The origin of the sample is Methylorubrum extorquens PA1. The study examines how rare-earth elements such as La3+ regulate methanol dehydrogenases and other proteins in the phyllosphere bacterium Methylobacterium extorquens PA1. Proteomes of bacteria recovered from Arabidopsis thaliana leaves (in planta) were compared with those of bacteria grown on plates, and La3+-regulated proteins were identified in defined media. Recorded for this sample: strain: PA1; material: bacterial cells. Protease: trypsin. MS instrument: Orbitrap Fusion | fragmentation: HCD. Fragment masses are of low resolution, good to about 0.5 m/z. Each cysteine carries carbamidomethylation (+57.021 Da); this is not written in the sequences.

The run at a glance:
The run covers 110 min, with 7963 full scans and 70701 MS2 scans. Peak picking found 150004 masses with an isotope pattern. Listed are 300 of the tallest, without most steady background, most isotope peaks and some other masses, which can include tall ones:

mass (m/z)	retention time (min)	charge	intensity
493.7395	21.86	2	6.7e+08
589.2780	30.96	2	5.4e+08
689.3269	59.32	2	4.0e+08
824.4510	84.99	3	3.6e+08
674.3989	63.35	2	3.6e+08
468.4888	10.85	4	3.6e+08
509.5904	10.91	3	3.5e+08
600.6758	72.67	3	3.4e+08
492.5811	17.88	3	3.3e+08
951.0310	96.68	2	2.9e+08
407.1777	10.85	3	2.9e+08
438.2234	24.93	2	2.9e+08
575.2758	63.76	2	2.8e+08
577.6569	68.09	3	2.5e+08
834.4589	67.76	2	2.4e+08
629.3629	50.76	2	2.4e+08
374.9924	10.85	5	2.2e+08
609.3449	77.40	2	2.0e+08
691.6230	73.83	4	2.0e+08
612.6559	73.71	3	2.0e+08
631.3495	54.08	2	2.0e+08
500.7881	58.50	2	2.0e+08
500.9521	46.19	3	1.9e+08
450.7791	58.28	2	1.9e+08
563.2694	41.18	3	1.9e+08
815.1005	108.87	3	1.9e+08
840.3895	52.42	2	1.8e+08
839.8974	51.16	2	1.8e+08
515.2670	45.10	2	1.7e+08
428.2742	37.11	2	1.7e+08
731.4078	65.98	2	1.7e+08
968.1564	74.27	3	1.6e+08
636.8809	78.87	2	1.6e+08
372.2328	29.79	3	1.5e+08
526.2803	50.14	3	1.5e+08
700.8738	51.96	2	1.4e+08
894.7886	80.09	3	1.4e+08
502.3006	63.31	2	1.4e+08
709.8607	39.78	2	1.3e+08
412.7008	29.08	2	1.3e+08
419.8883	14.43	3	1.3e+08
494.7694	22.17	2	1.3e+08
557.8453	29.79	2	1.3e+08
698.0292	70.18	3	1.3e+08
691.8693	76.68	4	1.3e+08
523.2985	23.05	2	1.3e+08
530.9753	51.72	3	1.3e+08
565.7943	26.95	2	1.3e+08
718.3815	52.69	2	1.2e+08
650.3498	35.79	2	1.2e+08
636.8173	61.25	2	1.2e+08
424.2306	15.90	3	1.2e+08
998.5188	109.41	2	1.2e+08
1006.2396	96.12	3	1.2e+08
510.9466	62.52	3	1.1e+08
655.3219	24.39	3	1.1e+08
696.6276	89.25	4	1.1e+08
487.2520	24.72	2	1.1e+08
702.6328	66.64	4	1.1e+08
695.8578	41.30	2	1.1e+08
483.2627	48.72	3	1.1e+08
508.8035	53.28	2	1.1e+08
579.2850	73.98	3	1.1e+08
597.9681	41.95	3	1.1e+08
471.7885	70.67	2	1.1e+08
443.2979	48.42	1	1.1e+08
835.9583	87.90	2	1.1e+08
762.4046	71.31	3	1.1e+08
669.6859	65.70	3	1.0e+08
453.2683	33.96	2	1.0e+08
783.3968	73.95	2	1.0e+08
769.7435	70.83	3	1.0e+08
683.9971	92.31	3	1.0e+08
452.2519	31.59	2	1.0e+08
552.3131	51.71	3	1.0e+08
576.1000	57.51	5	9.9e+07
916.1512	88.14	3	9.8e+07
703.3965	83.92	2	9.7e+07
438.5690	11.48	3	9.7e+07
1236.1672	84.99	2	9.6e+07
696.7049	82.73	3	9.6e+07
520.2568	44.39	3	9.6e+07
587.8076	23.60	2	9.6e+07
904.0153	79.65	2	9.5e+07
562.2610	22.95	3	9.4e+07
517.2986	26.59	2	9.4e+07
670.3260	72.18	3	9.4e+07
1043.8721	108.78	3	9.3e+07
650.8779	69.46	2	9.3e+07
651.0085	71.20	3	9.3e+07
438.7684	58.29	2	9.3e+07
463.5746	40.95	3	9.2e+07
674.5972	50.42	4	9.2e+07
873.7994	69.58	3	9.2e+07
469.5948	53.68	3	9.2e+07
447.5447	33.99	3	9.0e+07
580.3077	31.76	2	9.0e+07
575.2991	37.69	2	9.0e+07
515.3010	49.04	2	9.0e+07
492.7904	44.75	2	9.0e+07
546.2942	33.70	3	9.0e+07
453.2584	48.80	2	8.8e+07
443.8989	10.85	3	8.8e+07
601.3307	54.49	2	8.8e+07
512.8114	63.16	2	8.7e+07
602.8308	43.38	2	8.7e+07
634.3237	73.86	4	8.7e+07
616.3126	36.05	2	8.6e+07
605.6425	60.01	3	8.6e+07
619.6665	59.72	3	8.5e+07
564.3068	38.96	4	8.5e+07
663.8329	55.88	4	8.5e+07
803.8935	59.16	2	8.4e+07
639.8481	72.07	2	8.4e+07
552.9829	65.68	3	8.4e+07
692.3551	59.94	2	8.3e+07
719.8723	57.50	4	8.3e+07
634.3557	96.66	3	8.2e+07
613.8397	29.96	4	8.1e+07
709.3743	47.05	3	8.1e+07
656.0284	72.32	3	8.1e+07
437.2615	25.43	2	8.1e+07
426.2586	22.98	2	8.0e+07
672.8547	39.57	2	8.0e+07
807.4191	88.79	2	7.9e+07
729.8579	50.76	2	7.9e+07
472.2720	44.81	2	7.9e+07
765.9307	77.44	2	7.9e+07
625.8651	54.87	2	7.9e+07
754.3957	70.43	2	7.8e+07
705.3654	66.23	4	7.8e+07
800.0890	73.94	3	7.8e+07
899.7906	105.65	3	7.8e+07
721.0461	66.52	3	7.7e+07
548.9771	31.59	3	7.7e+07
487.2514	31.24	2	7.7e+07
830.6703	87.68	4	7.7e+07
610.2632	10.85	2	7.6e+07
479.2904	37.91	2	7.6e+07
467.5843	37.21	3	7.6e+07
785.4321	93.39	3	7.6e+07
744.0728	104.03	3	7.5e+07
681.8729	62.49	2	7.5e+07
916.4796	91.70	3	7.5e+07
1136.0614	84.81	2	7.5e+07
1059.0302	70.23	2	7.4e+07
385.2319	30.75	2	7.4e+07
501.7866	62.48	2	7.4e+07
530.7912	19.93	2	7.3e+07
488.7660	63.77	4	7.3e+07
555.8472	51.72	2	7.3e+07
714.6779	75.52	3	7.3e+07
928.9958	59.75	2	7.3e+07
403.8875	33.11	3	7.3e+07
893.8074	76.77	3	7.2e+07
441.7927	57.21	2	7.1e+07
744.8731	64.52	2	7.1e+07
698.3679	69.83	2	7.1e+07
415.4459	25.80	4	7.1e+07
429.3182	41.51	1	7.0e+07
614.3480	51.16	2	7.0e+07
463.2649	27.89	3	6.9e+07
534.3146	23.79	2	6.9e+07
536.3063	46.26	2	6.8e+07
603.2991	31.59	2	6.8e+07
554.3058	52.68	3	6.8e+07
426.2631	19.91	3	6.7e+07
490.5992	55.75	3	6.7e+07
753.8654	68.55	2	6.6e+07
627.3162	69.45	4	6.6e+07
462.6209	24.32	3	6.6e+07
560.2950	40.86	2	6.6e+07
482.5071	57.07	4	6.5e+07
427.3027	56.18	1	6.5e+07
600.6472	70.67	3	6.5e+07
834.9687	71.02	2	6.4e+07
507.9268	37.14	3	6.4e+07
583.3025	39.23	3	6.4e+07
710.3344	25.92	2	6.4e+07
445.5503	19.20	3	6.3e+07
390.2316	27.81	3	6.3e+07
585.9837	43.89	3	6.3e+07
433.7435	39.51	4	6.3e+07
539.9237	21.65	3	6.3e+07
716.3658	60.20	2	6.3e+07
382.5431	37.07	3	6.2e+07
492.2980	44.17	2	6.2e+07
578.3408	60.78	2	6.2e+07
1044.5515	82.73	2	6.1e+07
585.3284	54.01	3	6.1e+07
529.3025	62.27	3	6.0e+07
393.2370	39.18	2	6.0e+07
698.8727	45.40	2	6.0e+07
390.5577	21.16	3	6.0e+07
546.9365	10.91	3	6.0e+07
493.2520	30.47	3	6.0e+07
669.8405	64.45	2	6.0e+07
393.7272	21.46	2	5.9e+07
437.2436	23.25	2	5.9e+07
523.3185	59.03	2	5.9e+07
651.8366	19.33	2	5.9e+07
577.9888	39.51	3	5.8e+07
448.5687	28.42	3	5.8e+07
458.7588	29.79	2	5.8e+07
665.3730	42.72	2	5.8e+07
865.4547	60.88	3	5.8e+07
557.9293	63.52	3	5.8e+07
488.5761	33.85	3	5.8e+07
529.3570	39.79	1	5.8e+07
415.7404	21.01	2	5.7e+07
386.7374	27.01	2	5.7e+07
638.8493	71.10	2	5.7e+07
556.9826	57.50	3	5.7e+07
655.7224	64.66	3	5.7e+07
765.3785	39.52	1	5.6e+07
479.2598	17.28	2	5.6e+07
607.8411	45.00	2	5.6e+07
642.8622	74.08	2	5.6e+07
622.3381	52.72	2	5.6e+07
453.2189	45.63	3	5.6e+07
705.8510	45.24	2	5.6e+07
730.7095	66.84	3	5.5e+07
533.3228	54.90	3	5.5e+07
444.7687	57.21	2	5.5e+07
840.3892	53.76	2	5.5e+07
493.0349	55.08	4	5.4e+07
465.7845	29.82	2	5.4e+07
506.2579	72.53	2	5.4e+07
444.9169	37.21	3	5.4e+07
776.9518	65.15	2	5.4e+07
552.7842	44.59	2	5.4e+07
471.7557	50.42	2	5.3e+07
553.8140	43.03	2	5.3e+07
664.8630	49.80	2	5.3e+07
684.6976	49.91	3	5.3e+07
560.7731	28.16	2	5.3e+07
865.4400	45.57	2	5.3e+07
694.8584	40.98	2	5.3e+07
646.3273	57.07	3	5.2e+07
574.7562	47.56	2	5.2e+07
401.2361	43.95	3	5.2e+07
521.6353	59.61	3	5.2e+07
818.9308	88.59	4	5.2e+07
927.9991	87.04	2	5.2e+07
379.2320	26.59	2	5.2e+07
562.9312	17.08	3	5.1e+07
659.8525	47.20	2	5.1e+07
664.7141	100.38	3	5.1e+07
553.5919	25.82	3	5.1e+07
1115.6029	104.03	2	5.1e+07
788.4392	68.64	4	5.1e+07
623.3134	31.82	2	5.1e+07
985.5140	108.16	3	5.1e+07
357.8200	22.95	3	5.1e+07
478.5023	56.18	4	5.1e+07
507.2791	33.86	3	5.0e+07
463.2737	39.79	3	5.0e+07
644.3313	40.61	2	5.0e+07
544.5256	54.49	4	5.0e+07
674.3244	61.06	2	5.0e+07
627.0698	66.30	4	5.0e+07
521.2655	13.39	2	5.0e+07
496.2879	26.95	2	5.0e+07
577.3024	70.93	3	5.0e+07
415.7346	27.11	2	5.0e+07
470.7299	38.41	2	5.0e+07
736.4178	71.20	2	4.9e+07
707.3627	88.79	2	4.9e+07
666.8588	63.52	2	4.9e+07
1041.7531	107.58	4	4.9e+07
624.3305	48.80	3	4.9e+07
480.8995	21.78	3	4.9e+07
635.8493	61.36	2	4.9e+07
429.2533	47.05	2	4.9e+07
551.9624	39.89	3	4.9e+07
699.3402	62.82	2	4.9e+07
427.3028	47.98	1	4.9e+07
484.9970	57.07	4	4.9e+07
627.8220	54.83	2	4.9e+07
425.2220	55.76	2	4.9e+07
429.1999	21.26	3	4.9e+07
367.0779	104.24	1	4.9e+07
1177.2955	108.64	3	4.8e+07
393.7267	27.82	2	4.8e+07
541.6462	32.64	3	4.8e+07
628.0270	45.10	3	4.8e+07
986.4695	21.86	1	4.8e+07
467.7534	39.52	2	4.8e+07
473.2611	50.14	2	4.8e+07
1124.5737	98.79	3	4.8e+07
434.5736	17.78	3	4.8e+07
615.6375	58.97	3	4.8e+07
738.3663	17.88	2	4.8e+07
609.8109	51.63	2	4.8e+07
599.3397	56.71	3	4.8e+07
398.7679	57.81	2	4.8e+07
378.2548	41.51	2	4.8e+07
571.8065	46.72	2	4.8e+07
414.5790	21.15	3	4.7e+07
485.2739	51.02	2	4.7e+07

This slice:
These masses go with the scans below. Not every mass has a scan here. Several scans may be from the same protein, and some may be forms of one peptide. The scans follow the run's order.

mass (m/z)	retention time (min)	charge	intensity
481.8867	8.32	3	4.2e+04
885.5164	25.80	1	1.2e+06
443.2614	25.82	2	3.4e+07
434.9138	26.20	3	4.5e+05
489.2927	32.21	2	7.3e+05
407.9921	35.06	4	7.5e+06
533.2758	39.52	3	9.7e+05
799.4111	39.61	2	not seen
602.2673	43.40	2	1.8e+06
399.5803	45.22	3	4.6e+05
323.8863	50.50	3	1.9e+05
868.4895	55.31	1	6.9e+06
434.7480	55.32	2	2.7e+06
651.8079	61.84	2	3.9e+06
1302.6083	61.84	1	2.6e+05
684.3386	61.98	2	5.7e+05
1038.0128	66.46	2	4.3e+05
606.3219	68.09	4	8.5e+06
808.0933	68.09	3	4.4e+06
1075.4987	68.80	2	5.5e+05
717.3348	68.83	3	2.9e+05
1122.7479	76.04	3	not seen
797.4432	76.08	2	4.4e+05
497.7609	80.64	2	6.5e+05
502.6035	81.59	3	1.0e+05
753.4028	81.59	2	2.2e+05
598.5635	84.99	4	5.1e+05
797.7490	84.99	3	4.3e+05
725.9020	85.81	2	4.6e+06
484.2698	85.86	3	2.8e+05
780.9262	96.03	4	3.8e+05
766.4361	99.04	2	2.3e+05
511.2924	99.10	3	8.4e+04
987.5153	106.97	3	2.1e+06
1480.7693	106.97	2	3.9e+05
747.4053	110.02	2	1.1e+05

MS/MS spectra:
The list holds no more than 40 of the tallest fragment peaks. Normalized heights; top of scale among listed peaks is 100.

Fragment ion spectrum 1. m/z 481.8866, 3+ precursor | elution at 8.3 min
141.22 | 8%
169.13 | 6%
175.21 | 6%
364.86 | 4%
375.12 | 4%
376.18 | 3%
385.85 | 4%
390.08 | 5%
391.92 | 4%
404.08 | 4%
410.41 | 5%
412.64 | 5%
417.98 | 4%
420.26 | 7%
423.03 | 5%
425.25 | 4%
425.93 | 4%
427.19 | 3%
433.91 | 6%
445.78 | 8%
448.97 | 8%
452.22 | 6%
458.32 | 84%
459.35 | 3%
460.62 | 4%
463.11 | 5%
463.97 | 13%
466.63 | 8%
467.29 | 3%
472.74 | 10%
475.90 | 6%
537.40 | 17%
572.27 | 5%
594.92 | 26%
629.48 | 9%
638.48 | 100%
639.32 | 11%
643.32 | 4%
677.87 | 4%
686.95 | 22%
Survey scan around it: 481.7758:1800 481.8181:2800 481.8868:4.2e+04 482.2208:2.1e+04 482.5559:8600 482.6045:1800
Peptide: APSDESERGPGGER, probability 99%
Peaks accounted for:
141.22 → a2
169.13 → b2
175.21 → y1
364.86 → y7²⁺
458.32 → y13³⁺
463.97 → y9-H2O²⁺
472.74 → y9²⁺
537.40 → y10²⁺
572.27 → y6
594.92 → y11²⁺
629.48 → y12-H2O²⁺
638.48 → y12²⁺
686.95 → y13²⁺

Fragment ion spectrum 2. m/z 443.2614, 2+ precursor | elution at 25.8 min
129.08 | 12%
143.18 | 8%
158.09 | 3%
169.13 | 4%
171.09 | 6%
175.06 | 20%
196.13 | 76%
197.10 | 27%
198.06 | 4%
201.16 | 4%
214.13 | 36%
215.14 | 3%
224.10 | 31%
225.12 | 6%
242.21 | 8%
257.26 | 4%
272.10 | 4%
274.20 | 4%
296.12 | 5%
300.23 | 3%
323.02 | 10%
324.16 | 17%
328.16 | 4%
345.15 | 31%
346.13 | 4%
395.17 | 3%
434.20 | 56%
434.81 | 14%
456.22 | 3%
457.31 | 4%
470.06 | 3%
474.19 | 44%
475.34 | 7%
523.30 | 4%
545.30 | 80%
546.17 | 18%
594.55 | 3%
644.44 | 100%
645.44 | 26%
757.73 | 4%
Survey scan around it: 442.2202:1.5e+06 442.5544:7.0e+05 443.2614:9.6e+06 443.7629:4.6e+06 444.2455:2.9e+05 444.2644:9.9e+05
Peptide: QIVAEAVR, probability 99%
Peaks accounted for:
158.09 → y1-NH3
175.06 → y1
214.13 → a2
224.10 → b2-H2O
242.21 → b2
257.26 → y2-NH3
274.20 → y2
323.02 → y6²⁺ or b3-H2O
324.16 → b3-NH3
328.16 → y3-NH3
345.15 → y3
395.17 → b4-NH3
434.20 → prec-H2O²⁺
456.22 → y4-H2O
457.31 → y4-NH3
474.19 → y4
475.34 → y4 M+1
523.30 → b5-H2O
545.30 → y5
546.17 → y5 M+1
644.44 → y6
645.44 → y6 M+1

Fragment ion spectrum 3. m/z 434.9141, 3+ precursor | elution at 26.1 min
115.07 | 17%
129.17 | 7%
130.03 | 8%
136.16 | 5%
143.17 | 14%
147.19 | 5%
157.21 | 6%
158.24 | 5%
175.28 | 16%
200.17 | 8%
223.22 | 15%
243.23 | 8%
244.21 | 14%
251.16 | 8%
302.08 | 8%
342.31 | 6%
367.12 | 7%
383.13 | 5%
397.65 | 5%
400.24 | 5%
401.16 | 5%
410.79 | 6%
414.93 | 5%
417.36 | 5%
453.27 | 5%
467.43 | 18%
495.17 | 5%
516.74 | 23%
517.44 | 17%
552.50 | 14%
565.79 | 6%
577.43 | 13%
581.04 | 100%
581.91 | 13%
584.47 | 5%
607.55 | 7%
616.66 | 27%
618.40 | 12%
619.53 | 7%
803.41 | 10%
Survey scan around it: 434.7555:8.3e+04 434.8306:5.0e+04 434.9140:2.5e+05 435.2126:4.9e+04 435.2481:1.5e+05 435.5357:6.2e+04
Peptide: AAGAVLSRPAAYR, probability 99%
Peaks accounted for:
115.07 → a2
136.16 → imm(Y)
143.17 → b2
157.21 → y1-H2O
175.28 → y1
200.17 → b3
243.23 → a4
342.31 → a5
410.79 → y7²⁺
467.43 → y8²⁺
516.74 → y9²⁺
552.50 → y10²⁺ or b7-H2O
577.43 → y5
581.04 → y11²⁺
616.66 → y12²⁺
803.41 → y7-NH3

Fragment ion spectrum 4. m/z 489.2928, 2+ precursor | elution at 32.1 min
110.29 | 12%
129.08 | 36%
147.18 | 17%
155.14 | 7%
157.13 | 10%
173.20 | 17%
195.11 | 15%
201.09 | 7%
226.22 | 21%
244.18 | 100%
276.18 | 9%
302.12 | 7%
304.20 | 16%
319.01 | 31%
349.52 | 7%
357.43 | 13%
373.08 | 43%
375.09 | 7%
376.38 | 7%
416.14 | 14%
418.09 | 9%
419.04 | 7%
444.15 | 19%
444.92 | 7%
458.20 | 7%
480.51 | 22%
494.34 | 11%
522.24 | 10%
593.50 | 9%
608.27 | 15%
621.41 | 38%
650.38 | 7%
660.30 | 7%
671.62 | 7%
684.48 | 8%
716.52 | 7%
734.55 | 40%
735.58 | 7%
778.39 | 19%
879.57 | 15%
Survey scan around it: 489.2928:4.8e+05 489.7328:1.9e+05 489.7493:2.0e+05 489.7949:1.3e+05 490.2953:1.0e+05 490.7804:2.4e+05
Peptide: HGVEVVLPK, probability 99%
Peaks accounted for:
129.08 → y1-H2O
147.18 → y1
195.11 → b2
226.22 → y2-H2O
244.18 → y2
276.18 → b3-H2O
357.43 → y3
480.51 → prec-H2O²⁺
494.34 → a5
522.24 → b5
621.41 → b6
684.48 → y6
716.52 → b7-H2O
734.55 → b7
735.58 → b7 M+1

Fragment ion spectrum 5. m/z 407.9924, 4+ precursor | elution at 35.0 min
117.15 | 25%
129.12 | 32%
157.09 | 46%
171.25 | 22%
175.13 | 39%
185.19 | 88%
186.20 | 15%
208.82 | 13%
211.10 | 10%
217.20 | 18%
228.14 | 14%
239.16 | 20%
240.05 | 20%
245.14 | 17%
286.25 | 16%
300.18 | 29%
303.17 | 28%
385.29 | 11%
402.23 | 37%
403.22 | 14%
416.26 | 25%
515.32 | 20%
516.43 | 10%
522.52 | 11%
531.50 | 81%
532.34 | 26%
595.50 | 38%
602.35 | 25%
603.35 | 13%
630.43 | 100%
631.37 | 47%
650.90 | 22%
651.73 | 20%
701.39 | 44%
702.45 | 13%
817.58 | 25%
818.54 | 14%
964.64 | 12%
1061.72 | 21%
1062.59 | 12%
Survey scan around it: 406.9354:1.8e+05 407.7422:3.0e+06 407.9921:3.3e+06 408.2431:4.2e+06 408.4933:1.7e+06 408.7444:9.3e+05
Peptide: LVVQKPFSQADLKR, probability 99%
Peaks accounted for:
157.09 → y1-H2O
175.13 → y1
185.19 → a2
208.82 → y3²⁺
286.25 → y2-NH3
303.17 → y2
416.26 → y3
522.52 → y9-H2O²⁺
531.50 → y9²⁺
595.50 → y10²⁺
602.35 → y5
603.35 → y5 M+1
817.58 → y7
818.54 → y7 M+1
964.64 → y8
1061.72 → y9
1062.59 → y9 M+1

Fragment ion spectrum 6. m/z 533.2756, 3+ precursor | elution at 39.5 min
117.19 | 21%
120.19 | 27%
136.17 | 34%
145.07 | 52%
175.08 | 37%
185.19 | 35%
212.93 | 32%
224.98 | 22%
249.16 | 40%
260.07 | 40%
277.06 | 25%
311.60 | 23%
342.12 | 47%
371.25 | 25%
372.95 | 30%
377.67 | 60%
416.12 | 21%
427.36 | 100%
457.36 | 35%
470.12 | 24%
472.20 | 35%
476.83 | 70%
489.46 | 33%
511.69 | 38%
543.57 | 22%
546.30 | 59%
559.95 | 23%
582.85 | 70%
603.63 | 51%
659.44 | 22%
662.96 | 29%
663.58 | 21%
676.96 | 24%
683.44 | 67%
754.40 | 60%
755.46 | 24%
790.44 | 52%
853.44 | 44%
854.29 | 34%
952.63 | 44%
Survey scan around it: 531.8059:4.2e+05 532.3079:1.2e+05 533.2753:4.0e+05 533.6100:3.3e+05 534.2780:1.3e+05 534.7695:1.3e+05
Peptide: SGECVLVVAHGNSLR, probability 99%
Peaks accounted for:
117.19 → a2
145.07 → b2
175.08 → y1
372.95 → b7²⁺
377.67 → y7²⁺
416.12 → b4-H2O
427.36 → y8²⁺
476.83 → y9²⁺
489.46 → y4
546.30 → y5
582.85 → y11²⁺
662.96 → y12²⁺
683.44 → y6
754.40 → y7
755.46 → y7 M+1
853.44 → y8
952.63 → y9

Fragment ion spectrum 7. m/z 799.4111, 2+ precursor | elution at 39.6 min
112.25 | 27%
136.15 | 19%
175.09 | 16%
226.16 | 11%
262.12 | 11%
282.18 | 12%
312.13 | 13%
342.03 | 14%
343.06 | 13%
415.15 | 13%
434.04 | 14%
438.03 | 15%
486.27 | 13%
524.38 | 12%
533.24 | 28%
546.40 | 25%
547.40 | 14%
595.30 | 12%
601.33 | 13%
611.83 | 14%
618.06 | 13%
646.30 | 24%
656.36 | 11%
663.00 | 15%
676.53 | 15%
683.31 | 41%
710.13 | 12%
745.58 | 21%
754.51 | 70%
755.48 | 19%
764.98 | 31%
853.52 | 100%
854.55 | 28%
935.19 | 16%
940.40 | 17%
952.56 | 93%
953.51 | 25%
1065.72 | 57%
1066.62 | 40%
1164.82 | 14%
The same neutral mass as scan 6, at another charge and at about the same time. Shared peaks include scan 6's y1, y5, y6, y7, y8, y9 and y12²⁺.
Peptide: SGECVLVVAHGNSLR, probability 99%
Peaks accounted for:
175.09 → y1
434.04 → b4
533.24 → b5
546.40 → y5
646.30 → b6
663.00 → y12²⁺
683.31 → y6
745.58 → b7
754.51 → y7
755.48 → y7 M+1
853.52 → y8
854.55 → y8 M+1
952.56 → y9
953.51 → y9 M+1
1065.72 → y10
1066.62 → y10 M+1
1164.82 → y11

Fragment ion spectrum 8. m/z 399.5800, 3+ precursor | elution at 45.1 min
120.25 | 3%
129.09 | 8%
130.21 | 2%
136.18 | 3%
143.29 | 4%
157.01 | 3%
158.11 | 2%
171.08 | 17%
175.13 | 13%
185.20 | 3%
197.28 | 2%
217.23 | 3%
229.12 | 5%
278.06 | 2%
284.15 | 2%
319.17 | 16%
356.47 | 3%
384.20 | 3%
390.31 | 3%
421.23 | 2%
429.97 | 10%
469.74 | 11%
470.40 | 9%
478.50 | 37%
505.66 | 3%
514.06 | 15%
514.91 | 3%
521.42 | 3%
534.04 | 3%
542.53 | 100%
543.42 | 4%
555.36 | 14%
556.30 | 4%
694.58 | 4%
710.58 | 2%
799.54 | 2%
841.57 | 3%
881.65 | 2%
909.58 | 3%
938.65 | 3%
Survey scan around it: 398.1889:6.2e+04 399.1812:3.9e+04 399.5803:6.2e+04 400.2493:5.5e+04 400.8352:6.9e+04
Peptide: IGAPFRPLVAR, probability 99%
Peaks accounted for:
120.25 → imm(F)
157.01 → y1-H2O
171.08 → b2
175.13 → y1
229.12 → y2-NH3
319.17 → y8³⁺
429.97 → y7²⁺
469.74 → y8-NH3²⁺ or y8-H2O²⁺
478.50 → y8²⁺
514.06 → y9²⁺
542.53 → y10²⁺
555.36 → y5
556.30 → y5 M+1

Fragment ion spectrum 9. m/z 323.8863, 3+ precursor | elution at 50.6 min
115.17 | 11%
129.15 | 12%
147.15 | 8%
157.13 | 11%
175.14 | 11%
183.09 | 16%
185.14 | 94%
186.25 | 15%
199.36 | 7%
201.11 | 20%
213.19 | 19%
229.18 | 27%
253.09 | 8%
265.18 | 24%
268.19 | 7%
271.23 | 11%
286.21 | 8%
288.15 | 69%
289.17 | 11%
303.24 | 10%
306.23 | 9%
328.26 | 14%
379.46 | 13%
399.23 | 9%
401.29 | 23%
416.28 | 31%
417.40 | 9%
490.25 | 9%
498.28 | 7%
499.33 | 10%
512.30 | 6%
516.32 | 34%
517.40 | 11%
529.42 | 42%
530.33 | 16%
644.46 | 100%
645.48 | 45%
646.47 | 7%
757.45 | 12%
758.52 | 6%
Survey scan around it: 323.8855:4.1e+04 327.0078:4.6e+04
Peptide: IVLDILRK, probability 99%
Peaks accounted for:
129.15 → y1-H2O
147.15 → y1
185.14 → a2
213.19 → b2
265.18 → y4²⁺
303.24 → y2
379.46 → y6²⁺
416.28 → y3
417.40 → y3 M+1
512.30 → y4-NH3
529.42 → y4
530.33 → y4 M+1
644.46 → y5
645.48 → y5 M+1
757.45 → y6
758.52 → y6 M+1

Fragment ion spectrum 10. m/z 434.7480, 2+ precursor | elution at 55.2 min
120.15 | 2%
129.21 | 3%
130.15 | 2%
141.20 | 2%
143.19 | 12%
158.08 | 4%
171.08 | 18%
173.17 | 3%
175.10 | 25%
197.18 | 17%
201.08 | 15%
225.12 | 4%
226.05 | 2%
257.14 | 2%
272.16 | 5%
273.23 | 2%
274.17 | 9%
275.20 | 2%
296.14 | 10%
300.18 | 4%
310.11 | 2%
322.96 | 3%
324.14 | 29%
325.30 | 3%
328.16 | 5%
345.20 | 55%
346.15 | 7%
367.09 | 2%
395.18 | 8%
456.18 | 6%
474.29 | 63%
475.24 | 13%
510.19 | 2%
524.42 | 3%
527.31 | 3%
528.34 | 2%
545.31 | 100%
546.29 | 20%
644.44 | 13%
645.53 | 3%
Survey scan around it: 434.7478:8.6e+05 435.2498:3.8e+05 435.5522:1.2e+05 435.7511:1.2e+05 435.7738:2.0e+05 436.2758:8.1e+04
Compared with scan 2, the neutral mass is about 17.03 Da lighter. The peaks in common include scan 2's y1, y2, y3, y4, y5 and y6. Moved by the same mass: scan 2's b2 to 225.12.
Peptide: [Gln->pyro-Glu]-QIVAEAVR, probability 99%
Peaks accounted for:
158.08 → y1-NH3
175.10 → y1
197.18 → a2
225.12 → b2
257.14 → y2-NH3
274.17 → y2
296.14 → a3
324.14 → b3
328.16 → y3-NH3
345.20 → y3
395.18 → b4
456.18 → y4-H2O
474.29 → y4
475.24 → y4 M+1
527.31 → y5-H2O
545.31 → y5
546.29 → y5 M+1
644.44 → y6
645.53 → y6 M+1

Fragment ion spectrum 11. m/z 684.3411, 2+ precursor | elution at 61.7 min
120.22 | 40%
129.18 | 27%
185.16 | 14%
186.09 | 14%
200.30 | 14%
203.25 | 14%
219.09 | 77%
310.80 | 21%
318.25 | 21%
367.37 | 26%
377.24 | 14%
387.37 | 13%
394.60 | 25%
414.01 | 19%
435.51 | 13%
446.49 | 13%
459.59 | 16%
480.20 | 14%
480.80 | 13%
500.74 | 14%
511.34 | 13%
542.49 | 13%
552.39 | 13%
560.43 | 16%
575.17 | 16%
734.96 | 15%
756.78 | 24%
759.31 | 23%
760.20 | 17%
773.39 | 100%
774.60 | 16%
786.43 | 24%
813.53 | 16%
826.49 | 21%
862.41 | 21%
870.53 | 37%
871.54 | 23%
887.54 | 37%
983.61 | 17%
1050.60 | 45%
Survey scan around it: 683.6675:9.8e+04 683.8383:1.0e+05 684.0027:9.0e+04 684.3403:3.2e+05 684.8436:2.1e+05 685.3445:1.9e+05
Peptide: FAVYNPANTWGK, probability 90%
Peaks accounted for:
129.18 → y1-H2O
219.09 → b2
318.25 → b3
387.37 → y7²⁺
773.39 → y7
887.54 → y8
1050.60 → y9

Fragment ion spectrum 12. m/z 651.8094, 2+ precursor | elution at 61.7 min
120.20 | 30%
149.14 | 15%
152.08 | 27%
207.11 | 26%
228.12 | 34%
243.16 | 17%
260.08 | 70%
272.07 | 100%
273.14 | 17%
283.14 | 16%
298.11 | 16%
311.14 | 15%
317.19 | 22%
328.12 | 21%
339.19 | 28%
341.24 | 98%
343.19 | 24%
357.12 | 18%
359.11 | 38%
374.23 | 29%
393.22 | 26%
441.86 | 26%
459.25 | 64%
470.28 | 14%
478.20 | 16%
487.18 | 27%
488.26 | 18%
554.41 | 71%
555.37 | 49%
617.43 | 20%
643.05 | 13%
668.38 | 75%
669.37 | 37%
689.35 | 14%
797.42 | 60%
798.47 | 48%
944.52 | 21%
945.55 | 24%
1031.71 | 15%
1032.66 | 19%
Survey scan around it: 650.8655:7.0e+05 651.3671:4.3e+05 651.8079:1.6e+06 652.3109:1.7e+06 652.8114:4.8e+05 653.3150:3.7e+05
Peptide: [Carbamyl]-DLSFENPNAPR, probability 85%; else anything else, probability 15%
Peaks accounted for:
120.20 → imm(F)
272.07 → b2 or y2
341.24 → b3-H2O
343.19 → y3
359.11 → b3
478.20 → a4
554.41 → y5
643.05 → prec-H2O²⁺
668.38 → y6
669.37 → y6 M+1
797.42 → y7
944.52 → y8
1031.71 → y9 or b9

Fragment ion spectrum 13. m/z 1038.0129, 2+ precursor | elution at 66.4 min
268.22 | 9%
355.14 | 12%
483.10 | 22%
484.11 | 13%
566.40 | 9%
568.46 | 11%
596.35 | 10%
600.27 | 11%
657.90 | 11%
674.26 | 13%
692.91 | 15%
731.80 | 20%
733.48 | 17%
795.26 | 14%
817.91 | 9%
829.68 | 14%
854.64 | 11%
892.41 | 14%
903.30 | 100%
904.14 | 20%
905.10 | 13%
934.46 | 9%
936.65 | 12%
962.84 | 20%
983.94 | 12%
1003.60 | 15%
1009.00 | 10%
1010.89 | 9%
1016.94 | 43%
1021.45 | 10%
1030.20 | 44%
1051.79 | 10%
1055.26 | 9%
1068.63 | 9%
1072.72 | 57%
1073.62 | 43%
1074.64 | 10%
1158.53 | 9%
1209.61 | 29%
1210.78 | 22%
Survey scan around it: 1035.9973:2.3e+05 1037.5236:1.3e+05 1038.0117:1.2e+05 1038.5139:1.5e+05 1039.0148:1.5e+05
Peptide: [Carbamyl]-NIPQEQIHPAVMIECPR, probability 35%; else anything else, probability 65%
Peaks accounted for:
674.26 → y5
854.64 → y14²⁺
903.30 → y15²⁺
1003.60 → b8
1072.72 → y9
1073.62 → y9 M+1
1209.61 → y10
1210.78 → y10 M+1

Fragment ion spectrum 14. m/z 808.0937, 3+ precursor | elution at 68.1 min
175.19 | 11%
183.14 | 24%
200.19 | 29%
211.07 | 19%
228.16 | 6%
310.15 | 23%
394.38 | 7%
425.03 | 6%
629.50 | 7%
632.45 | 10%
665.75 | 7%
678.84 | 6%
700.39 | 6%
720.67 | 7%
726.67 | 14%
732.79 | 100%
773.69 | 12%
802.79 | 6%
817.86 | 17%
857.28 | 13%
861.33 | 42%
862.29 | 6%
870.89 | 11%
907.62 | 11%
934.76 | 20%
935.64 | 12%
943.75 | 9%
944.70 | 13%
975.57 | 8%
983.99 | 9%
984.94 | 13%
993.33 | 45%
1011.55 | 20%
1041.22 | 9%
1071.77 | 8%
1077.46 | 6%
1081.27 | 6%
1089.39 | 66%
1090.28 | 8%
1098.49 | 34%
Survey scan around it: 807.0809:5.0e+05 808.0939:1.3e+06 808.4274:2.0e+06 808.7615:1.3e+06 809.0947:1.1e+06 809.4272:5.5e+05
Peptide: NLPIVFSTGYGGAGIREPFRDR, probability 90%
Peaks accounted for:
175.19 → y1
200.19 → a2
211.07 → b2-NH3
228.16 → b2
629.50 → y17³⁺
665.75 → y12²⁺
700.39 → y19³⁺
732.79 → y20³⁺
817.86 → y15-NH3²⁺ or y15-H2O²⁺
861.33 → y16-H2O²⁺ or y16-NH3²⁺
943.75 → y17²⁺
975.57 → y7
983.99 → y18-H2O²⁺
993.33 → y18²⁺
1098.49 → y20²⁺

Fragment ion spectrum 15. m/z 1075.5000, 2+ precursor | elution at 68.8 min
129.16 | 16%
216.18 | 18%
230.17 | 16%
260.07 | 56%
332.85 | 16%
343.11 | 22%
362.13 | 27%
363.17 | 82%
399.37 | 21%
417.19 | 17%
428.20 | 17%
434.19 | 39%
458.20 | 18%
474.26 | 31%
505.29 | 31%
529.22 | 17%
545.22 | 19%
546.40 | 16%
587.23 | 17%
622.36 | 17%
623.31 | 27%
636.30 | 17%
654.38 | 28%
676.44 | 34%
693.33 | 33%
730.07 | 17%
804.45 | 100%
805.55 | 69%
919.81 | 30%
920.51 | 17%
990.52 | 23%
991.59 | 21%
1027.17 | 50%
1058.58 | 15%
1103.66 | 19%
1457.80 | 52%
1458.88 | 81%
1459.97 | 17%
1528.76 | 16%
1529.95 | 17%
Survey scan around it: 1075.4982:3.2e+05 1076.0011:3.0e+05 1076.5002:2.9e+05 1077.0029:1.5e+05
Peptide: MQTNFAPEQLADPAMAASEK, probability 99%
Peaks accounted for:
129.16 → y1-H2O
260.07 → b2
343.11 → b3-H2O
363.17 → y3
417.19 → y4-NH3
434.19 → y4
458.20 → b4-NH3
505.29 → y5
622.36 → b5
636.30 → y6
676.44 → b6-NH3
693.33 → b6
804.45 → y8
990.52 → y10
1103.66 → y11
1457.80 → y14
1528.76 → y15
1529.95 → y15 M+1

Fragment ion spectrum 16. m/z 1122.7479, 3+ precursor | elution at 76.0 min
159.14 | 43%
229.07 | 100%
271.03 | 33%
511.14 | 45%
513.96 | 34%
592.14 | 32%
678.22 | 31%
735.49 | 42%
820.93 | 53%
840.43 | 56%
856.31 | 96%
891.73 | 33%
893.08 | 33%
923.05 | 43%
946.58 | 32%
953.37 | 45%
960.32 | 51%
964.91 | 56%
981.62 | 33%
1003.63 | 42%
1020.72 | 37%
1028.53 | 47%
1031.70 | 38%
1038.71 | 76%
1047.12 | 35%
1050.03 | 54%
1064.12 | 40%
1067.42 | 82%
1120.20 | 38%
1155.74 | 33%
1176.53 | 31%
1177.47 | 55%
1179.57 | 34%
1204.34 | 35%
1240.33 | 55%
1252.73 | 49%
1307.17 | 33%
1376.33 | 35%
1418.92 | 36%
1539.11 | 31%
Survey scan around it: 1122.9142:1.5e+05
Peptide: unassigned

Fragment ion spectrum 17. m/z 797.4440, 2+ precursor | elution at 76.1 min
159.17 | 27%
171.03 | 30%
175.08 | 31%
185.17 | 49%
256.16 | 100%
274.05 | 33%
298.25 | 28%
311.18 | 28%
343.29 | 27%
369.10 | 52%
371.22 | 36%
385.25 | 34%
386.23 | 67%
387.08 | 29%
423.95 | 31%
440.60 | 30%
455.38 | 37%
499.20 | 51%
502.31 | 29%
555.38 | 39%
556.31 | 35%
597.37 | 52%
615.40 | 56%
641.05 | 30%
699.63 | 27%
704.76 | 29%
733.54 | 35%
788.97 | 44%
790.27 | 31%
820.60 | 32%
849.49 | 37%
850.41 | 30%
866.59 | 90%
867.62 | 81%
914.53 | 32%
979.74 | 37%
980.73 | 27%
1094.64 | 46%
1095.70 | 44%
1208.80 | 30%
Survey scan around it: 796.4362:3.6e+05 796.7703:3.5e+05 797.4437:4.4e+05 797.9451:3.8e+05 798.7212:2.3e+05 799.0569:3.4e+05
Peptide: LAAMLDLAPAQLPNR, probability 99%
Peaks accounted for:
175.08 → y1
185.17 → b2
256.16 → b3
386.23 → y3
499.20 → y4
597.37 → b6-H2O
615.40 → b6
866.59 → y8
979.74 → y9
980.73 → y9 M+1
1094.64 → y10
1208.80 → b12

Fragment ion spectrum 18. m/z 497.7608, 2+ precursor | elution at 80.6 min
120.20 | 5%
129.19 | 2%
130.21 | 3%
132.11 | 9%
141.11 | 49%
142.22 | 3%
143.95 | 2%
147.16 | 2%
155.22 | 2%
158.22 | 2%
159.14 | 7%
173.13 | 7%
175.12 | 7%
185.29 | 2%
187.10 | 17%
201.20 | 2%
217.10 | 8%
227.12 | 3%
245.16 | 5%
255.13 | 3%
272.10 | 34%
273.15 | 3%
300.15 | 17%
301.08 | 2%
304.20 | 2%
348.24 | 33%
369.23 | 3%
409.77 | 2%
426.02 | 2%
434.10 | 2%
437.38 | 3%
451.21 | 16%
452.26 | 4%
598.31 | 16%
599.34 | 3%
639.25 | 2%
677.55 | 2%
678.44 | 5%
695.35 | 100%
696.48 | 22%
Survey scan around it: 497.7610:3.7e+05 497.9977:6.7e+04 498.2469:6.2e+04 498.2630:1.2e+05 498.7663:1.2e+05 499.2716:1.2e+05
Peptide: LWPFFER, probability 99%
Peaks accounted for:
120.20 → imm(F)
159.14 → imm(W)
175.12 → y1
272.10 → a2
300.15 → b2
304.20 → y2
348.24 → y5²⁺
369.23 → a3
434.10 → y3-NH3
451.21 → y3
452.26 → y3 M+1
598.31 → y4
599.34 → y4 M+1
695.35 → y5
696.48 → y5 M+1

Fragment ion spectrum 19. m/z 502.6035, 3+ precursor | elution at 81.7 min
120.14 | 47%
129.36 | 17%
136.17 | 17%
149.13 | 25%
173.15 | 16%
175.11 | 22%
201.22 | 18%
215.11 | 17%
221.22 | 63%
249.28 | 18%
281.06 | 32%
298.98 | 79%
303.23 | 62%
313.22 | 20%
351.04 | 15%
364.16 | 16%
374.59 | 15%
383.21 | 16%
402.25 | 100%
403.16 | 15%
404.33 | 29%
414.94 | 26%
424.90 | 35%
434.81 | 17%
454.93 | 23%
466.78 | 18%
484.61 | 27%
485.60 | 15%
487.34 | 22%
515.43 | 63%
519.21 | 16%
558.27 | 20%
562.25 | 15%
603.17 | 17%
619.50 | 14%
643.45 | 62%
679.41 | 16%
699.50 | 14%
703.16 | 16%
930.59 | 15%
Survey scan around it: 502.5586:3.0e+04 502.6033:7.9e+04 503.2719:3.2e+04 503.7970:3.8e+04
Peptide: TFDVLSEAQLVAGR, probability 99%
Peaks accounted for:
120.14 → imm(F)
175.11 → y1
221.22 → a2
303.23 → y3
364.16 → b3
402.25 → y4
403.16 → y4 M+1
487.34 → b9-H2O²⁺
515.43 → y5
558.27 → b5-H2O
643.45 → y6
703.16 → y13²⁺
930.59 → y9

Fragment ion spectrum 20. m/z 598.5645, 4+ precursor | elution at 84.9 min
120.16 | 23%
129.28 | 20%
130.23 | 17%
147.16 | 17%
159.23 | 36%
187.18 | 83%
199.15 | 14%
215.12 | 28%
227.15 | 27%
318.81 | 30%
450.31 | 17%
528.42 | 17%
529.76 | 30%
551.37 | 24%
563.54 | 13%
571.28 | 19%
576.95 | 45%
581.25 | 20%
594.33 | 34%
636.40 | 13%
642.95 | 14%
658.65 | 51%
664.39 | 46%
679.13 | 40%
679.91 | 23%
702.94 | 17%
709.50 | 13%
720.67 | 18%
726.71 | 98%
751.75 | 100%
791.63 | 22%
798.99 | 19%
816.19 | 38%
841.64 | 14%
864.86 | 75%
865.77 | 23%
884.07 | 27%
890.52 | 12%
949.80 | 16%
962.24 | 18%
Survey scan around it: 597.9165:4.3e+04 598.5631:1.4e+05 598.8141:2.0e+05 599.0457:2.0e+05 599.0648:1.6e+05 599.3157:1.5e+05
Peptide: DVAAHGIPEWEELREIASQIK, probability 99%
Peaks accounted for:
147.16 → y1
159.23 → imm(W)
187.18 → a2
215.12 → b2
528.42 → y5-H2O
551.37 → b6
576.95 → y14³⁺
636.40 → a7
658.65 → y11²⁺
664.39 → b7
679.13 → y17³⁺
702.94 → y18³⁺
726.71 → y19³⁺
751.75 → y12²⁺
816.19 → y13²⁺
864.86 → y14²⁺
890.52 → b9
949.80 → y16²⁺

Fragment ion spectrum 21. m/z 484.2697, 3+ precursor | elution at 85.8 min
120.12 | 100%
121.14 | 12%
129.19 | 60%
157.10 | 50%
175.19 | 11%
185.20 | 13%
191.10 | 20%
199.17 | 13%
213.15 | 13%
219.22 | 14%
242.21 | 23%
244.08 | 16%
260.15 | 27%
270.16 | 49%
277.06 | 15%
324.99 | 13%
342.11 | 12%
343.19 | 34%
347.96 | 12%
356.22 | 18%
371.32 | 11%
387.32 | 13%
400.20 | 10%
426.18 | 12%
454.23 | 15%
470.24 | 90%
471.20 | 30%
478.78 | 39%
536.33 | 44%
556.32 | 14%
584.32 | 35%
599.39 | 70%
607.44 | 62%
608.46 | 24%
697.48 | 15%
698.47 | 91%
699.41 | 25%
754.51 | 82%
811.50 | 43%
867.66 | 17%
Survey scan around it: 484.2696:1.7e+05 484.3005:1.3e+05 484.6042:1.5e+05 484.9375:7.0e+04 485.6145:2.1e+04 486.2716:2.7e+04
Peptide: IQNEVLFAFELK, probability 99%
Peaks accounted for:
120.12 → imm(F)
129.19 → y1-H2O
242.21 → b2
260.15 → y2
356.22 → b3
371.32 → y3-H2O
536.33 → y4
556.32 → a5
584.32 → b5
607.44 → y5
608.46 → y5 M+1
697.48 → b6
754.51 → y6
867.66 → y7

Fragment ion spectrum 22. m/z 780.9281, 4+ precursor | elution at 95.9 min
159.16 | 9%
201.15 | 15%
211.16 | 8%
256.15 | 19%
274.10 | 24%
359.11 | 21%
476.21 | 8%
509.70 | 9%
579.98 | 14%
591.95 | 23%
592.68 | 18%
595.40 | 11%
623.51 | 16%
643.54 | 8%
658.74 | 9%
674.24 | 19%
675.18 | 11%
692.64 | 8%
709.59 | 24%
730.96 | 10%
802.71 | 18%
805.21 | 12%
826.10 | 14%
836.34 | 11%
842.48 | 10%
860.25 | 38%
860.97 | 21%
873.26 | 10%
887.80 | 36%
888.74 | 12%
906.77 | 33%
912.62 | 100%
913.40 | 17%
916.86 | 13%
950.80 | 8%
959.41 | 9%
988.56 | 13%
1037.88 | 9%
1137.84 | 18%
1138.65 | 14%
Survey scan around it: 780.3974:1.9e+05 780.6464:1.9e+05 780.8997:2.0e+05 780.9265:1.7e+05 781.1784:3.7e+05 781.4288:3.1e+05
Peptide: GTDIPILHTVELLDWATGGPRPEALAHLK, probability 90%
Peaks accounted for:
256.15 → b3-H2O
274.10 → b3
359.11 → a4
623.51 → y12²⁺
709.59 → y14²⁺
802.71 → y15²⁺
842.48 → y23³⁺
860.25 → y16²⁺
887.80 → b16²⁺
912.62 → y25³⁺
916.86 → y17²⁺
988.56 → y27³⁺
1037.88 → y19²⁺
1137.84 → y21²⁺

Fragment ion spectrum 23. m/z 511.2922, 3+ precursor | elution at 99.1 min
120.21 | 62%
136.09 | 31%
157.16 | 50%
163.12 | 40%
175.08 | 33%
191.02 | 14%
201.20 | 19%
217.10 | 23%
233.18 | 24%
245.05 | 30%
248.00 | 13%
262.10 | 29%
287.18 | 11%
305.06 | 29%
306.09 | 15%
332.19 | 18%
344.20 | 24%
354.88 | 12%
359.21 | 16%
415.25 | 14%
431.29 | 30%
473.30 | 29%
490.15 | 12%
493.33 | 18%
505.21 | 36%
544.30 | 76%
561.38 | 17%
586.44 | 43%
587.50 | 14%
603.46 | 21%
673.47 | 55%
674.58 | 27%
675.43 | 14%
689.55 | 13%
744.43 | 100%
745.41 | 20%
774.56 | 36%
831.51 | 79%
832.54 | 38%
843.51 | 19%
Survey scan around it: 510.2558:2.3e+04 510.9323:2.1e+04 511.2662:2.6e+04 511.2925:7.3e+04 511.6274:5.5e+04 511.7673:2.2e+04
Peptide: ALFLPFVAELQQR, probability 99%
Peaks accounted for:
120.21 → imm(F)
157.16 → a2 or y1-H2O
175.08 → y1
332.19 → b3
431.29 → y3
544.30 → y4 or y9²⁺
673.47 → y5
689.55 → b6
744.43 → y6
745.41 → y6 M+1
843.51 → y7

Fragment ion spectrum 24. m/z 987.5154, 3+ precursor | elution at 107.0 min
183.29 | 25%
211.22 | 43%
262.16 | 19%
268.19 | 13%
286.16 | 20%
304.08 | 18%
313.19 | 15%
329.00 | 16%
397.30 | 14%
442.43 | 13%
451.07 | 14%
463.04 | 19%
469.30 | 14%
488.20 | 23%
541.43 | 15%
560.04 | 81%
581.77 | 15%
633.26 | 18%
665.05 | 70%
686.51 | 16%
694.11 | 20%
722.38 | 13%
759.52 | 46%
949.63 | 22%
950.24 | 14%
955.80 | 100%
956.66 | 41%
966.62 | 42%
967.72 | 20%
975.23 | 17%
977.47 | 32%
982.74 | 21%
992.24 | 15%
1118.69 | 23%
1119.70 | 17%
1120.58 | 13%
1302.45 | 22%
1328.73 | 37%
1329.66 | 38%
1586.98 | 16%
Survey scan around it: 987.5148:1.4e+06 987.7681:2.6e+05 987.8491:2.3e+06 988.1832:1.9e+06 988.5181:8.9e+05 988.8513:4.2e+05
Peptide: SESFTVAILDVNVAGEPIYPVAEAIAER, probability 90%
Peaks accounted for:
286.16 → b3-H2O or y2-H2O
304.08 → y2 or b3
451.07 → b4
488.20 → y4
541.43 → y5-H2O
560.04 → y10²⁺
581.77 → b11²⁺
633.26 → b6-H2O
665.05 → y12²⁺
722.38 → b7
759.52 → y7
949.63 → y18²⁺
955.80 → y9
956.66 → y9 M+1
1118.69 → y10
1119.70 → y10 M+1
1328.73 → y12
1329.66 → y25²⁺ or b26²⁺

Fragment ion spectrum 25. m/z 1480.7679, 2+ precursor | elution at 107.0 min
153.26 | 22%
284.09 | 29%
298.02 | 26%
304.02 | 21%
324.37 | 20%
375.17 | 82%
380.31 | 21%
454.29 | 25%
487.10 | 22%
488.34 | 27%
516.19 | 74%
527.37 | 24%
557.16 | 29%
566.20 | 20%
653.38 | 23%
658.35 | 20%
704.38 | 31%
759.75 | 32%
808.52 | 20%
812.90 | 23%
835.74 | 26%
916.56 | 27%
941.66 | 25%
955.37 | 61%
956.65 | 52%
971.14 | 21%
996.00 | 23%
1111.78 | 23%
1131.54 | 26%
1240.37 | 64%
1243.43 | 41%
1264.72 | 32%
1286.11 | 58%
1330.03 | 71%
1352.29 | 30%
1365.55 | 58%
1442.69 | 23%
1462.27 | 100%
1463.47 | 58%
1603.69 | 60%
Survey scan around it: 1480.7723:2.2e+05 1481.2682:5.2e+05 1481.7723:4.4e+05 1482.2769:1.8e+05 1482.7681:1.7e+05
The same neutral mass as scan 24, at another charge and at about the same time. Recurring here: that scan's y4, y7 and y9.
Peptide: SESFTVAILDVNVAGEPIYPVAEAIAER, probability 60%; else anything else, probability 40%
Peaks accounted for:
304.02 → b3 or y2
375.17 → y3
488.34 → y4
704.38 → b7-H2O
759.75 → y7
835.74 → b8
955.37 → y9

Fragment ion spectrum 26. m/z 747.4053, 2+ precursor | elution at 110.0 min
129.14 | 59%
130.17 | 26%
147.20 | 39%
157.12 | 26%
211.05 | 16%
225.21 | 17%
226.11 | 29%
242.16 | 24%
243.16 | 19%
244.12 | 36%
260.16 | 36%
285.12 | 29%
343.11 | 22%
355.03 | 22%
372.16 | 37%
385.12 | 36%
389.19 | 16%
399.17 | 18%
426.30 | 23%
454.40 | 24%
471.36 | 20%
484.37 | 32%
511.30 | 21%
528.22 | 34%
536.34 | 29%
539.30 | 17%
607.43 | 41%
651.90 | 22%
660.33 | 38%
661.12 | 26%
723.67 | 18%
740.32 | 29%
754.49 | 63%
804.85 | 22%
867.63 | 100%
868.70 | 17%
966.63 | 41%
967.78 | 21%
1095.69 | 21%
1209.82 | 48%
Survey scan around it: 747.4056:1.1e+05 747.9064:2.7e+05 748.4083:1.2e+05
Compared with scan 21, this peptide measures about 43.01 Da heavier. Recurring here: that scan's y2, y4, y5, y6 and y7. Moved by the same mass: that scan's b2 to 285.12, b3 to 399.17, b6 to 740.32.
Peptide: [Carbamyl]-IQNEVLFAFELK, probability 85%; else anything else, probability 15%
Peaks accounted for:
129.14 → a1
147.20 → y1
157.12 → b1
242.16 → y2-H2O
260.16 → y2
285.12 → b2
389.19 → y3
399.17 → b3
511.30 → b4-NH3
528.22 → b4
536.34 → y4
607.43 → y5
740.32 → b6
754.49 → y6
867.63 → y7
868.70 → y7 M+1
966.63 → y8
967.78 → y8 M+1
1095.69 → y9
1209.82 → y10

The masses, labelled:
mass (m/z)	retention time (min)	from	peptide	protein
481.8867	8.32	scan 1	APSDESERGPGGER	Lactate utilization protein (A0AAX3W8V4)
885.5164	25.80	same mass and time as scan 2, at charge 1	QIVAEAVR	secB
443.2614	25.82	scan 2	QIVAEAVR	secB
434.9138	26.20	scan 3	AAGAVLSRPAAYR	Lactate utilization protein (A0AAX3W8V4)
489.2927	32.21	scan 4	HGVEVVLPK	Glycolate oxidase iron-sulfur subunit (A0AAX3WA44)
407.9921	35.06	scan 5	LVVQKPFSQADLKR	Response regulator (A0A1S1P2M2)
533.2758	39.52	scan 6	SGECVLVVAHGNSLR	gpmA
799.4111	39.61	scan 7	SGECVLVVAHGNSLR	gpmA
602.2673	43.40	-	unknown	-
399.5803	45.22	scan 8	IGAPFRPLVAR	Glycolate oxidase iron-sulfur subunit (A0AAX3WA44)
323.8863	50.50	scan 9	IVLDILRK	Lactate utilization protein (A0AAX3W8V4)
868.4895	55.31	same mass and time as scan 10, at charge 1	[Gln->pyro-Glu]-QIVAEAVR	secB
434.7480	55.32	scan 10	[Gln->pyro-Glu]-QIVAEAVR	secB
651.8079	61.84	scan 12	[Carbamyl]-DLSFENPNAPR	secB
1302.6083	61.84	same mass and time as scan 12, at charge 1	[Carbamyl]-DLSFENPNAPR	secB
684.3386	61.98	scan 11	FAVYNPANTWGK	Lactate utilization protein (A0AAX3W8V4)
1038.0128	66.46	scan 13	[Carbamyl]-NIPQEQIHPAVMIECPR (only a guess)	secB, if the peptide is right
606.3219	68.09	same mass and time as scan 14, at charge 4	NLPIVFSTGYGGAGIREPFRDR	Response regulator (A0A1S1P2M2)
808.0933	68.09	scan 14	NLPIVFSTGYGGAGIREPFRDR	Response regulator (A0A1S1P2M2)
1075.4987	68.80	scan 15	MQTNFAPEQLADPAMAASEK	Glycolate oxidase iron-sulfur subunit (A0AAX3WA44)
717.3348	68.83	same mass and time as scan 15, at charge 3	MQTNFAPEQLADPAMAASEK	Glycolate oxidase iron-sulfur subunit (A0AAX3WA44)
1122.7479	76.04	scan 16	unknown	-
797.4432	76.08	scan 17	LAAMLDLAPAQLPNR	Glycolate oxidase iron-sulfur subunit (A0AAX3WA44)
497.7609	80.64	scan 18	LWPFFER	gpmA
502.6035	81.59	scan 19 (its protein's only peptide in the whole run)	TFDVLSEAQLVAGR	Uncharacterized protein (A0A1S1P903) (rests on one peptide)
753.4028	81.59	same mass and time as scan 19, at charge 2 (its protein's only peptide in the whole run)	TFDVLSEAQLVAGR	Uncharacterized protein (A0A1S1P903) (rests on one peptide)
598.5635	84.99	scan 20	DVAAHGIPEWEELREIASQIK	Lactate utilization protein (A0AAX3W8V4)
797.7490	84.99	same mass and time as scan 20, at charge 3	DVAAHGIPEWEELREIASQIK	Lactate utilization protein (A0AAX3W8V4)
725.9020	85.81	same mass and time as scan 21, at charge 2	IQNEVLFAFELK	secB
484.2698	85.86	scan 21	IQNEVLFAFELK	secB
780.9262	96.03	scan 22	GTDIPILHTVELLDWATGGPRPEALAHLK	Glycolate oxidase iron-sulfur subunit (A0AAX3WA44)
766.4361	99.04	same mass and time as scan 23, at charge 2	ALFLPFVAELQQR	AFG1-like ATPase (A0A2N9AX03)
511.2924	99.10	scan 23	ALFLPFVAELQQR	AFG1-like ATPase (A0A2N9AX03)
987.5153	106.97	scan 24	SESFTVAILDVNVAGEPIYPVAEAIAER	Response regulator (A0A1S1P2M2)
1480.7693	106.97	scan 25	SESFTVAILDVNVAGEPIYPVAEAIAER (uncertain)	Response regulator (A0A1S1P2M2), if the peptide is right
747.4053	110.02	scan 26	[Carbamyl]-IQNEVLFAFELK	secB

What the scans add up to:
- Scans 1, 3, 9, 11 and 20: 5 peptides of Lactate utilization protein (KEC54_14750, A0AAX3W8V4, Methylorubrum extorquens). These scans cover residues 21-34, 97-117, 154-161, 458-470 and 486-497 of its 524 residues.
- Scans 2, 10, 12, 21 and 26: 3 peptides of Protein-export protein SecB (secB, A0A1S1P824, Methylorubrum extorquens). These scans cover residues 30-40, 79-90 and 123-130 of its 168 residues. Scan 13 may belong here too.
- Scans 4, 8, 15, 17 and 22: 5 peptides of Glycolate oxidase iron-sulfur subunit (KEC54_17440, A0AAX3WA44, Methylorubrum extorquens). These scans cover residues 1-20, 139-149, 157-171, 234-242 and 427-455 of its 465 residues.
- Scans 5, 14 and 24: 3 peptides of Response regulator (BK022_19135, A0A1S1P2M2, Methylorubrum extorquens). These scans cover residues 55-118 of its 130 residues. Scan 25 may belong here too.
- Scans 6, 7 and 18: 2 peptides of 2,3-bisphosphoglycerate-dependent phosphoglycerate mutase (gpmA, A0A2N9AVK4, Methylorubrum extorquens). These scans cover residues 138-144 and 152-166 of its 212 residues.